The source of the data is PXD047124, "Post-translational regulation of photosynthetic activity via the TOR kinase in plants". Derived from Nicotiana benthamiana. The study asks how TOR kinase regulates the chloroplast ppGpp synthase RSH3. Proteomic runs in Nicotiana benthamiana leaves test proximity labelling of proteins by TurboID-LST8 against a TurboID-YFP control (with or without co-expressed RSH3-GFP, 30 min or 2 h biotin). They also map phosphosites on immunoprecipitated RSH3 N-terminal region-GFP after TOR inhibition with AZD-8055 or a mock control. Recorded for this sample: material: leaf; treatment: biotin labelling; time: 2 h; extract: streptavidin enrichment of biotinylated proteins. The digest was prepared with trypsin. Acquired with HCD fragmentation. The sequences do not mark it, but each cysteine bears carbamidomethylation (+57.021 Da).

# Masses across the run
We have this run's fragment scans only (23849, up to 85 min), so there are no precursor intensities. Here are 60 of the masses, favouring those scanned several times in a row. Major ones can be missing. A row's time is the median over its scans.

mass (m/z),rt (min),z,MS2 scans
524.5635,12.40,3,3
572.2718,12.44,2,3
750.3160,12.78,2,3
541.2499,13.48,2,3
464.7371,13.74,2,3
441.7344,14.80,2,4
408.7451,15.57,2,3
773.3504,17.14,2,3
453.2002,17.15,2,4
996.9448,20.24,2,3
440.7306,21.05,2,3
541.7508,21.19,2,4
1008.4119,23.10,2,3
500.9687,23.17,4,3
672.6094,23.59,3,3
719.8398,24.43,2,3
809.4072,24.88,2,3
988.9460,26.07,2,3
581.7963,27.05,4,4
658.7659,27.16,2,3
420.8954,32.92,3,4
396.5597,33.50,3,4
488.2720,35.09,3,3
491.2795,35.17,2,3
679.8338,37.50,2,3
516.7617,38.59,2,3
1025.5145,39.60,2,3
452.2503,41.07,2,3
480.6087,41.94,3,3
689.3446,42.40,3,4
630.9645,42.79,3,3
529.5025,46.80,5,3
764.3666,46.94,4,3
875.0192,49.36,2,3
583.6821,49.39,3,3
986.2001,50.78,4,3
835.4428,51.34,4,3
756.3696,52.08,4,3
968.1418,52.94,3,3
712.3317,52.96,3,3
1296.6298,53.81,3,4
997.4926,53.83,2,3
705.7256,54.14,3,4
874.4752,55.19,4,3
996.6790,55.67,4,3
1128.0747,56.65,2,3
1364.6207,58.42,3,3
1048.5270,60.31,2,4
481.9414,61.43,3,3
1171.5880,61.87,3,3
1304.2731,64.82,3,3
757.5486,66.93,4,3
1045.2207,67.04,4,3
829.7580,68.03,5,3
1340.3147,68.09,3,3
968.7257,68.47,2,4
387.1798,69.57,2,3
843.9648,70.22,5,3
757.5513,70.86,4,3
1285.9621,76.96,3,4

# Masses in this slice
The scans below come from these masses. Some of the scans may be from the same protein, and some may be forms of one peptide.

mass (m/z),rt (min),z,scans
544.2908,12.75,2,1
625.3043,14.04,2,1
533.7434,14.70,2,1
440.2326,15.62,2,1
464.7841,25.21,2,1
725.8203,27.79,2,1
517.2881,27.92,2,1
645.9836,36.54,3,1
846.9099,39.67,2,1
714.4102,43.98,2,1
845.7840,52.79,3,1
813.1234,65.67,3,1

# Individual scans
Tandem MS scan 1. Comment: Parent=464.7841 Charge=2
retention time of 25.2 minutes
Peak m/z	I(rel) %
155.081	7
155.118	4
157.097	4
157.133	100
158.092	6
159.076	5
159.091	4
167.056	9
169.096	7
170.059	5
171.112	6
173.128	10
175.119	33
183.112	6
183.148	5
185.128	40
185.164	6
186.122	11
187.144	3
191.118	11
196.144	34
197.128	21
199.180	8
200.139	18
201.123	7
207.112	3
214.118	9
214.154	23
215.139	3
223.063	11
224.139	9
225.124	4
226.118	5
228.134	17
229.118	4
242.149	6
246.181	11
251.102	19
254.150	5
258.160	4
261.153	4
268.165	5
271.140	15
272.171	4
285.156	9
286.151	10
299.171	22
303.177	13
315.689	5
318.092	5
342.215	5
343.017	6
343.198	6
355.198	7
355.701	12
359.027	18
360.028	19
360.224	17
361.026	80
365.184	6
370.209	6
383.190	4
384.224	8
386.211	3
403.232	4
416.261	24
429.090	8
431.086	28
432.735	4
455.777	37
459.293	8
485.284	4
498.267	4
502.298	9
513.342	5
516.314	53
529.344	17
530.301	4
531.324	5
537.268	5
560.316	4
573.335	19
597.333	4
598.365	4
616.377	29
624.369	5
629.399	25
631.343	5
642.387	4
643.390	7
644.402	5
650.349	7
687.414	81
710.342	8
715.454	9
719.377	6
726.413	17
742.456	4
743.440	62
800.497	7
Assigned peaks:
y1 +R 175.119
y2 +Q 303.177
y3 +L 416.261
y4 +L 529.344
y5 +S 616.377
y6 +A 687.414
y7 +I 800.497
b2 +QI 242.149
y1-NH3 158.092
y2-NH3 286.151
y5-H2O 598.365
b2-H2O 224.139
b2-NH3 225.124
b4-NH3 383.190
a2 214.154
precursor-H2O++ 455.777
Best hit: QIASLLQR
Probability correct: 0.99
From: fructose-bisphosphatase (LOC104229474, A0A1U7X1T0, Nicotiana sylvestris)
Probable co-eluting peptide: ALNLGVNVK (2+, m/z 464.28): b2 185.128, y2 246.181, b3 299.171, y3 360.224, y4 459.293, y5 516.314, y6 629.399, y7 743.440

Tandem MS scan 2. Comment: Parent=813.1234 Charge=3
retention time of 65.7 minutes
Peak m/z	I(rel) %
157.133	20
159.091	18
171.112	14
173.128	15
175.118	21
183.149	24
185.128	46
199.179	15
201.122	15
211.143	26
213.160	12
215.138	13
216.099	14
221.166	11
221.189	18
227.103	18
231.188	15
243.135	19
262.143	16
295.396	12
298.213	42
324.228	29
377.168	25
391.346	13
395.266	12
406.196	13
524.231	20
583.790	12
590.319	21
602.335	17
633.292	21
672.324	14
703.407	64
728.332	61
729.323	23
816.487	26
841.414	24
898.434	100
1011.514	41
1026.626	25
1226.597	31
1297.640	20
Assigned peaks:
y2 +DK 262.143
y3 +D 377.168
y4 +F 524.231
y6 +GF 728.332
y7 +I 841.414
y8 +G 898.434
y9 +L 1011.514
y11 +SQ 1226.597
y12 +A 1297.640
b2 +LA 185.128
b3 +I 298.213
b6 +IEY 703.407
b7 +I 816.487
b9 +PL 1026.626
a2 157.133
int. LG 171.112
int. IP-CO 183.149
int. IP 211.143
int. IE-CO 215.138
int. SQ 216.099
int. IE 243.135
int. IPL 324.228
int. PLLA 395.266
int. IEY 406.196
Best hit: LAIIEYIPLLASQLGIGFFDDK isolated at M+1
Probability correct: 0.99
From: Serine/threonine-protein phosphatase 2A 65 kDa regulatory subunit A beta isoform (LOC104217882, A0A1U7VVT0, Nicotiana sylvestris)

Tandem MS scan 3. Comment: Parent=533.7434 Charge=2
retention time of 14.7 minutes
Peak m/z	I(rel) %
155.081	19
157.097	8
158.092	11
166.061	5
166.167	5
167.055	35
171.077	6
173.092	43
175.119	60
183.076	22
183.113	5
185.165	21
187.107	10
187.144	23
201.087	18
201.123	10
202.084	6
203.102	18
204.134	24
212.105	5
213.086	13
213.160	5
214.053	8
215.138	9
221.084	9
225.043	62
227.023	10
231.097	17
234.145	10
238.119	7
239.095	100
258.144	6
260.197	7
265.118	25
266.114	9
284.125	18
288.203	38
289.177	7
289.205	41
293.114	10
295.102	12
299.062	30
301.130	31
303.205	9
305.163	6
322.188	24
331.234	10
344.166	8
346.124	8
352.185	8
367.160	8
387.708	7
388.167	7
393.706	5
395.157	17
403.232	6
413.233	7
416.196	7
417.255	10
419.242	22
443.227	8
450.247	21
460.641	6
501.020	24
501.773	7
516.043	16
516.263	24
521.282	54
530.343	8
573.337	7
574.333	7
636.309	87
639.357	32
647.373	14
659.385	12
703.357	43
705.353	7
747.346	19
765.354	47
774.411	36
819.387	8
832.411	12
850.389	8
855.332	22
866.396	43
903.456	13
Assigned peaks:
y1 +R 175.119
y2 +F 322.188
y3 +Q 450.247
y4 +A 521.282
y5 +D 636.309
y6 +E 765.354
y7 +T 866.396
b2 +EA 201.087
y1-NH3 158.092
y2-NH3 305.163
y6-H2O 747.346
b2-H2O 183.076
b3-H2O 284.125
a2 173.092
int. TED 346.124
Best hit: EATEDAQFR
Probability correct: 0.99
From: ALG-2 interacting protein X-like (LOC104210763, A0A1U7UPH8, Nicotiana sylvestris)

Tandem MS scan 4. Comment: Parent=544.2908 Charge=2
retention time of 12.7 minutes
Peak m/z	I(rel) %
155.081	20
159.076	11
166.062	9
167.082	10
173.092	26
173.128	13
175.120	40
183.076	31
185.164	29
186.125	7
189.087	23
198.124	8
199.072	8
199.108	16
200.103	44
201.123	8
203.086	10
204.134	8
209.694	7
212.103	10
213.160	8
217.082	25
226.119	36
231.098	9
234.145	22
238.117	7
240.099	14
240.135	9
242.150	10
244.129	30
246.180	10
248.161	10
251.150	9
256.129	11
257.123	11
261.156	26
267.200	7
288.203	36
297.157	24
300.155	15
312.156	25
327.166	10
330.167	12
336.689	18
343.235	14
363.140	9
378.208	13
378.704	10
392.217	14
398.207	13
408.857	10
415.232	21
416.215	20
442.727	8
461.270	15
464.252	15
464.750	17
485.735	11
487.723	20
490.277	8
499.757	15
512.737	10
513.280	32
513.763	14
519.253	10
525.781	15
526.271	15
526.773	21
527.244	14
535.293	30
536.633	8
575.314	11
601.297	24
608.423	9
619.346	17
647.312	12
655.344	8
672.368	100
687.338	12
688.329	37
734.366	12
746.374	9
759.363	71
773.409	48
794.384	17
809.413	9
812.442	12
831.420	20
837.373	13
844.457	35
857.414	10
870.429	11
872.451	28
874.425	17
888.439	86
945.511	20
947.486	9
Assigned peaks:
y2 +NK 261.156
y4 +SL 461.270
y5 +N 575.314
y6 +P 672.368
y6++ 336.689
y7 +T 773.409
y8 +A 844.457
y9 +T 945.511
b3 +AAT 244.129
b5 +AT 416.215
y6-NH3 655.344
y7-H2O++ 378.208
y7-NH3++ 378.704
y9-H2O++ 464.252
b3-H2O 226.119
b4-H2O 297.157
b5-H2O 398.207
b9-H2O 809.413
precursor-H2O++ 535.293
y9-H2O++ M+1 464.750
Best hit: AATATPNSLNK
Probability correct: 0.99
From: Vesicle-associated membrane protein 721-like (LOC104248094, A0A1U7YEP1, Nicotiana sylvestris)

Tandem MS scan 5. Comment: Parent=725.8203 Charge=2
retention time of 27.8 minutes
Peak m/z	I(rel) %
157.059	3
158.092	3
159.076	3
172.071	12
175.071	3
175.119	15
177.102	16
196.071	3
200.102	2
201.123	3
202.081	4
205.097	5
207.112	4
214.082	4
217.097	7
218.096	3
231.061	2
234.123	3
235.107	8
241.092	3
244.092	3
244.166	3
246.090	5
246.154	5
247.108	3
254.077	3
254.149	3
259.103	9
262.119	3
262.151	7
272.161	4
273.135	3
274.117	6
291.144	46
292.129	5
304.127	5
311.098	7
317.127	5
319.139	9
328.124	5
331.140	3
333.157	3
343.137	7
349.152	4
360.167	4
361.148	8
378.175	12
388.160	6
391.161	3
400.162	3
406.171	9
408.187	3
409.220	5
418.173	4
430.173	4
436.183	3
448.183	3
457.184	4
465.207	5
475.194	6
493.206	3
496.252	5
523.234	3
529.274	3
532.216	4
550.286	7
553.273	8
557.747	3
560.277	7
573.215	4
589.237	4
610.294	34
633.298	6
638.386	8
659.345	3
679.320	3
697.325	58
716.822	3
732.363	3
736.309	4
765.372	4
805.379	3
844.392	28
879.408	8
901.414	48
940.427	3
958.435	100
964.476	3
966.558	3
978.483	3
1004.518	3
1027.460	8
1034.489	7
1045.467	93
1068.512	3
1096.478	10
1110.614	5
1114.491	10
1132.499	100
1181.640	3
Assigned peaks: no ion series assigned
Best hit: unidentified

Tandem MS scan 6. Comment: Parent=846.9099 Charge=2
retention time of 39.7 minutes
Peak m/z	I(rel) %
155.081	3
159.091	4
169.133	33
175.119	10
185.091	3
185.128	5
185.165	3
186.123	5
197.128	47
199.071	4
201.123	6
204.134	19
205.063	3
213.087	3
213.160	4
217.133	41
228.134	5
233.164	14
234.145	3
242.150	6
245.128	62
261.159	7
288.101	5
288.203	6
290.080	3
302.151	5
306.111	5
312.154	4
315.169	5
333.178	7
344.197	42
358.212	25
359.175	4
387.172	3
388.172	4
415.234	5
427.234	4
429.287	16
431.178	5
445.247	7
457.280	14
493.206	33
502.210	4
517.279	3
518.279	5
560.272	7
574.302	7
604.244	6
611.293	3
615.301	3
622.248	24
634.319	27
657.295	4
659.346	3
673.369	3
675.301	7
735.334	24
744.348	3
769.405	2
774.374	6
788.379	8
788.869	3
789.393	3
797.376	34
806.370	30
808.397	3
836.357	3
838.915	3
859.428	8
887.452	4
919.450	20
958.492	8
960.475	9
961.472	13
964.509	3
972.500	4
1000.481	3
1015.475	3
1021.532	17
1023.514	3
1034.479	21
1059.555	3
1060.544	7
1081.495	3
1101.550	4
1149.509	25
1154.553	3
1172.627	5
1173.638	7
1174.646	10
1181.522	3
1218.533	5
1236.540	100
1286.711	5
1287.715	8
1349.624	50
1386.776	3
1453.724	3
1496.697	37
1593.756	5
Assigned peaks:
y2 +GK 204.134
y3 +E 333.178
y4 +C 493.206
y5 +E 622.248
y6 +L 735.334
y7 +A 806.370
y8 +L 919.450
y9 +D 1034.479
y10 +D 1149.509
y11 +S 1236.540
y12 +I 1349.624
y13 +F 1496.697
y14 +P 1593.756
y14++ 797.376
b2 +VP 197.128
b3 +F 344.197
b4 +I 457.280
b6 +SD 659.346
b7 +D 774.374
b8 +L 887.452
b9 +A 958.492
y2-H2O 186.123
y3-H2O 315.169
y5-H2O 604.244
y11-H2O 1218.533
y14-H2O++ 788.379
y14-NH3++ 788.869
a2 169.133
a4 429.287
int. LA 185.128
int. IS 201.123
int. PF-CO 217.133
int. FI-CO 233.164
int. PF 245.128
int. FI 261.159
int. EC 290.080
int. PFI 358.212
int. ISDD 431.178
int. PFIS 445.247
int. PFISD 560.272
int. PFISDD 675.301
Best hit: VPFISDDLALECEGK
Probability correct: 0.99
From: Photosystem I reaction center subunit N, chloroplastic (LOC104222818, A0A1U7W5F6, Nicotiana sylvestris)

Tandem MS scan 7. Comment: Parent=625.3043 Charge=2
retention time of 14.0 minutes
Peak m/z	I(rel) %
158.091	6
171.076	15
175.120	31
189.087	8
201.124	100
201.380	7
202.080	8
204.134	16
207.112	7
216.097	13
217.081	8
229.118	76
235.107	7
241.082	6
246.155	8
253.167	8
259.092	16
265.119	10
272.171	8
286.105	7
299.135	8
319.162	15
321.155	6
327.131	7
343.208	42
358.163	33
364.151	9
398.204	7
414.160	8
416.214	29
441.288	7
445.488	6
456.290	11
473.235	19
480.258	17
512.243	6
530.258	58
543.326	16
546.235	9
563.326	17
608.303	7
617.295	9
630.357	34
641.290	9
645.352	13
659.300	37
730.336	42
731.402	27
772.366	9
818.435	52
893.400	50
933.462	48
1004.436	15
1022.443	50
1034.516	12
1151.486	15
Assigned peaks: no ion series assigned
Best hit: not identified

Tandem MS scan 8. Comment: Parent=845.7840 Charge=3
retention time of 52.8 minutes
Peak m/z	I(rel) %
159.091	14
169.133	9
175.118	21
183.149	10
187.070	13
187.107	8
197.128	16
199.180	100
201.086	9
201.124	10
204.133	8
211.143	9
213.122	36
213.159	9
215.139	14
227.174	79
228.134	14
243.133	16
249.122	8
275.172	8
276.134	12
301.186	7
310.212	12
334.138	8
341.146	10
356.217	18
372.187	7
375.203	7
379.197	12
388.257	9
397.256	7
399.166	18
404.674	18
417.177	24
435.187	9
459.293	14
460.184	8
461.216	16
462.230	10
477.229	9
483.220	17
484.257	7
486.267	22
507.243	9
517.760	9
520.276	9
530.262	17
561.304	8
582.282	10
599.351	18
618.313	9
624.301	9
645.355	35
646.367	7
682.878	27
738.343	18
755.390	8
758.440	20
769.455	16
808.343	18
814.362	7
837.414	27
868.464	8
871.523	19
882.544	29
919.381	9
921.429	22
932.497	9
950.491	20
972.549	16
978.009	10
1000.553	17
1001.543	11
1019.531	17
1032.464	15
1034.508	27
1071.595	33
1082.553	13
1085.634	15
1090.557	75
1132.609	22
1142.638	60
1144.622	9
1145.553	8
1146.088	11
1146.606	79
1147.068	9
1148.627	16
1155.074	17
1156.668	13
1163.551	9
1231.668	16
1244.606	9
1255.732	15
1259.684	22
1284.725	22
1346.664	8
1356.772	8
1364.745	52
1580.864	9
Assigned peaks:
y4 477.229
y5 +F 624.301
y6 +N 738.343
y7 +V 837.414
y8 +I 950.491
y10 +PV 1146.606
y11 +L 1259.684
y14 +AHI 1580.864
y17++ +DCV 978.009
y19++ +PQ 1090.557
y20++ +E 1155.074
b2 +LL 227.174
b3 +E 356.217
b10 1163.551
b10++ 582.282
y3-H2O 372.187
y8-H2O 932.497
y20-H2O++ 1146.088
b10-H2O 1145.553
a2 199.180
int. LPV 310.212
int. PQD 341.146
Best hit: LLEPQDCVAHILPVIVNFSQDK
Probability correct: 0.99
From: Serine/threonine-protein phosphatase 2A 65 kDa regulatory subunit A beta isoform (LOC104217882, A0A1U7VVT0, Nicotiana sylvestris)

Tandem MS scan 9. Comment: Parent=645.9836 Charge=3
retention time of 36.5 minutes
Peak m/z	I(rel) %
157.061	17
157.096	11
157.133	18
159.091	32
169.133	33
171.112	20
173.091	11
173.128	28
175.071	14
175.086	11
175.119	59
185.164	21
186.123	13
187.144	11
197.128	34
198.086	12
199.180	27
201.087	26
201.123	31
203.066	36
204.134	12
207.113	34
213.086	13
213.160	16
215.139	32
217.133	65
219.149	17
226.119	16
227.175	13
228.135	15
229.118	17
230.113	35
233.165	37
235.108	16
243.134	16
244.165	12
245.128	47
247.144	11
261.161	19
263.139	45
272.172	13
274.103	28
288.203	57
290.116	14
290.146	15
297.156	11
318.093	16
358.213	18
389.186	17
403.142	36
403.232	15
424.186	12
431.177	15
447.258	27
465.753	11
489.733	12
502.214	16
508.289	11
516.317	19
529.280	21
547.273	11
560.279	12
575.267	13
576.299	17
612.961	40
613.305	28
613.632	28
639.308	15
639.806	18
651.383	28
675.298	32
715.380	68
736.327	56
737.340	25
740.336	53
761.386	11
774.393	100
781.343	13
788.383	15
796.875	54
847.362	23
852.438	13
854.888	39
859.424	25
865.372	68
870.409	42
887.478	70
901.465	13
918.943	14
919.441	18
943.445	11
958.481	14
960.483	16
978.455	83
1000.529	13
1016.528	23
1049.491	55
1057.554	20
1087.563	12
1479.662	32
Against scan 6, this peptide measures about 243.12 Da heavier. The peaks in common include that scan's b2 and b9. Moved by the same mass: that scan's y2 to 447.258 (y4 here), y3 to 576.299 (y5 here), y4 to 736.327 (y6 here), y5 to 865.372 (y7 here), y6 to 978.455 (y8 here).
Assigned peaks:
y4 447.258
y5 +E 576.299
y6 +C 736.327
y7 +E 865.372
y8 +L 978.455
y8++ 489.733
y9 +A 1049.491
y11++ +DL 639.308
y13 +SD 1479.662
y13++ 740.336
y14++ +I 796.875
y15++ +F 870.409
y16++ +P 918.943
y16+++ 612.961
b2 +VP 197.128
b9 958.481
y7-H2O 847.362
y7-H2O++ 424.186
a2 169.133
int. SDD 318.093
int. PFI 358.213
int. ISDD 431.177
int. PFISDD 675.298
y11++ M+1 639.806
y16++ M+1 919.441
Best hit: VPFISDDLALECEGKDK
Probability correct: 0.99
From: Photosystem I reaction center subunit N, chloroplastic (LOC104222818, A0A1U7W5F6, Nicotiana sylvestris)

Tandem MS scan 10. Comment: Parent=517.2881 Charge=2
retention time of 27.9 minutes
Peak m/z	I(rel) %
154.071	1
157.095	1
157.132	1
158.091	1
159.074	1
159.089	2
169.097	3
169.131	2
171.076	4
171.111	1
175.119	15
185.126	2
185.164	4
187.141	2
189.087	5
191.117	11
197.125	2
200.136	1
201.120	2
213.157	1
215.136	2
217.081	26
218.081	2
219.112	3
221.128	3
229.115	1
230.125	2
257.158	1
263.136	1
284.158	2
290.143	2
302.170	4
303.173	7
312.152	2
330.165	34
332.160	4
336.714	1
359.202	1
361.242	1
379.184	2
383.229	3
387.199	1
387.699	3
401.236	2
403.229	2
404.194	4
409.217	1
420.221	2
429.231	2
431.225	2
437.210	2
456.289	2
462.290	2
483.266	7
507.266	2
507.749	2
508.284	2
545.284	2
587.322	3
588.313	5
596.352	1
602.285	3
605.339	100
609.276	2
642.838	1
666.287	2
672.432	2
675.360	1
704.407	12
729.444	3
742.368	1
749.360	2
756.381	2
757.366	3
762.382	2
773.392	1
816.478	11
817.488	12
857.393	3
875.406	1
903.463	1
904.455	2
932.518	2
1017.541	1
Assigned peaks:
y1 +R 175.119
y4 +AYV 508.284
y5 +P 605.339
y5++ 303.173
y6 +V 704.407
y7 +L 817.488
y8 +D 932.518
b2 +TD 217.081
b3 +L 330.165
b4 +V 429.231
y1-NH3 158.091
y2-NH3 257.158
y3-NH3 420.221
y5-NH3 588.313
b3-H2O 312.152
b7-H2O 742.368
a2 189.087
a3 302.170
a4 401.236
int. PA 169.097
int. LV-CO 185.164
int. LV 213.157
int. YV 263.136
int. PAY 332.160
int. VPAY 431.225
Best hit: TDLVPAYVR
Probability correct: 0.99
From: Serine/threonine-protein phosphatase 2A 65 kDa regulatory subunit A beta isoform (LOC104217882, A0A1U7VVT0, Nicotiana sylvestris)

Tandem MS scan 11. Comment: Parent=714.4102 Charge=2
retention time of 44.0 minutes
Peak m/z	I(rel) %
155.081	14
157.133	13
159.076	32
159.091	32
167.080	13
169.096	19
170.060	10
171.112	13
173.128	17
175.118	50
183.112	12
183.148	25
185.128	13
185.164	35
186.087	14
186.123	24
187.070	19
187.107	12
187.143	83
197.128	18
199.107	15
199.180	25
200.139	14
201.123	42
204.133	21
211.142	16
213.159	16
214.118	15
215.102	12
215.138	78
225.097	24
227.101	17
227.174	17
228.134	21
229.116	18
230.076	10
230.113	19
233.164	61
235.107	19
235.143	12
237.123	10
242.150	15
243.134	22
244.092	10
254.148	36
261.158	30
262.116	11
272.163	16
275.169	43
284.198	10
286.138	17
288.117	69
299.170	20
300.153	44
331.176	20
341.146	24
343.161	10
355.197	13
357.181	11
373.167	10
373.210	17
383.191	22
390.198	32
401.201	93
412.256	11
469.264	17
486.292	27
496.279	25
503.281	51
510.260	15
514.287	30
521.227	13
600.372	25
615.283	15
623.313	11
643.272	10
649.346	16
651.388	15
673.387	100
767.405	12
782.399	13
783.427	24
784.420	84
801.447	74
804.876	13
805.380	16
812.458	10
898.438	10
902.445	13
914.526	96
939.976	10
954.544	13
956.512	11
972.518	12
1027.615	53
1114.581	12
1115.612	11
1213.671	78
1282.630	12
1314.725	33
Assigned peaks:
y2 +GK 204.133
y3 +A 275.169
y4 +D 390.198
y5 +L 503.281
y7 +GI 673.387
y8 +Q 801.447
y9 +L 914.526
y10 +L 1027.615
y12 +GE 1213.671
y13 +T 1314.725
b2 +IT 215.138
b3 +G 272.163
b4 +E 401.201
b5 +L 514.287
b8 +LQG 812.458
y2-H2O 186.123
y2-NH3 187.107
y4-NH3 373.167
y8-H2O 783.427
y8-NH3 784.420
y13-NH3++ 649.346
b2-H2O 197.128
b3-H2O 254.148
b4-H2O 383.191
b5-H2O 496.279
a2 187.143
a4 373.210
a5 486.292
int. TG 159.076
int. GI 171.112
int. QG 186.087
int. GE 187.070
int. LL-CO 199.180
int. LD-CO 201.123
int. LL 227.174
int. LD 229.116
int. LQ 242.150
int. EL 243.134
int. DAG 244.092
int. GIL 284.198
int. TGE 288.117
int. LQG 299.170
int. GEL 300.153
int. LLQG 412.256
Best hit: ITGELLQGILDAGK
Probability correct: 0.75
Not ruled out: other (prob. 0.25)

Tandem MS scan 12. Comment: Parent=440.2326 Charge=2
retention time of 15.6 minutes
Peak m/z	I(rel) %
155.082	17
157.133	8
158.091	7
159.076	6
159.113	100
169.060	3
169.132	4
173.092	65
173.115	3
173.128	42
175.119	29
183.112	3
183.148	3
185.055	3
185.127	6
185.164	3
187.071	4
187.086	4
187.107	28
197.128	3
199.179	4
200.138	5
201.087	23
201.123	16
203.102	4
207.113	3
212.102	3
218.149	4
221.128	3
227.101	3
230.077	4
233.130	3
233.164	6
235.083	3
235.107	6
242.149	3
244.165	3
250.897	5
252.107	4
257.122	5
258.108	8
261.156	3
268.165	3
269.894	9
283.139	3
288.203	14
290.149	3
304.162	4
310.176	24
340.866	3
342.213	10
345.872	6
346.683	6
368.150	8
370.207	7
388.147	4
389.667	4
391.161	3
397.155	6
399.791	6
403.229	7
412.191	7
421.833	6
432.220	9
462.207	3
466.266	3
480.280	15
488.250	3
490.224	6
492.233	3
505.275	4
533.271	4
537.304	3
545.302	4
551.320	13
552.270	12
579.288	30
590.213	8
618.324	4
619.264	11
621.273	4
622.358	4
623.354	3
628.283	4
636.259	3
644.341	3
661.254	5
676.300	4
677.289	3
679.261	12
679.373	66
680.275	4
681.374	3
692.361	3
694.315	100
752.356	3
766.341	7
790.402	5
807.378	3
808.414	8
Assigned peaks:
y2 +YK 310.176
y4 +GL 480.280
y5 +A 551.320
y6 +A 622.358
y7 +G 679.373
y8 +E 808.414
b2 +AE 201.087
b3 +G 258.108
y8-H2O 790.402
b7-H2O 552.270
a2 173.092
int. AGL 242.149
int. GAAG 257.122
Best hit: AEGAAGLYK
Probability correct: 0.99
From: a variant or close relative of Mitochondrial phosphate carrier protein 3, mitochondrial (LOC104246201, A0A1U7YLZ0, Nicotiana sylvestris)

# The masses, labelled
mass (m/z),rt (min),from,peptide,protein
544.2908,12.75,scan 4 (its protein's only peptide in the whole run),AATATPNSLNK,Vesicle-associated membrane protein 721-like (A0A1U7YEP1) (rests on one peptide)
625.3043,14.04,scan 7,unlabelled,-
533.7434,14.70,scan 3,EATEDAQFR,ALG-2 interacting protein X-like (A0A1U7UPH8)
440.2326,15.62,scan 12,AEGAAGLYK,"a variant or close relative of Mitochondrial phosphate carrier protein 3, mitochondrial (A0A1U7YLZ0)"
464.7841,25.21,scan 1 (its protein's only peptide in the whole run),QIASLLQR,fructose-bisphosphatase (A0A1U7X1T0) (rests on one peptide)
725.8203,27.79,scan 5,unlabelled,-
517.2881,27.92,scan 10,TDLVPAYVR,Serine/threonine-protein phosphatase 2A 65 kDa regulatory subunit A beta isoform (A0A1U7VVT0)
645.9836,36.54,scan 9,VPFISDDLALECEGKDK,"Photosystem I reaction center subunit N, chloroplastic (A0A1U7W5F6)"
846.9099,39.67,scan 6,VPFISDDLALECEGK,"Photosystem I reaction center subunit N, chloroplastic (A0A1U7W5F6)"
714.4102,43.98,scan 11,ITGELLQGILDAGK (uncertain),-
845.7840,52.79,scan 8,LLEPQDCVAHILPVIVNFSQDK,Serine/threonine-protein phosphatase 2A 65 kDa regulatory subunit A beta isoform (A0A1U7VVT0)
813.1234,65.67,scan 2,LAIIEYIPLLASQLGIGFFDDK isolated at M+1,Serine/threonine-protein phosphatase 2A 65 kDa regulatory subunit A beta isoform (A0A1U7VVT0)

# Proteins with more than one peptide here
- Scans 2, 8 and 10: 3 peptides of Serine/threonine-protein phosphatase 2A 65 kDa regulatory subunit A beta isoform (LOC104217882, A0A1U7VVT0, Nicotiana sylvestris). These scans cover residues 232-253, 279-287 and 415-436 of its 587 residues.
- Scans 6 and 9: 2 peptides of Photosystem I reaction center subunit N, chloroplastic (LOC104222818, A0A1U7W5F6, Nicotiana sylvestris). These scans cover residues 141-157 of its 168 residues.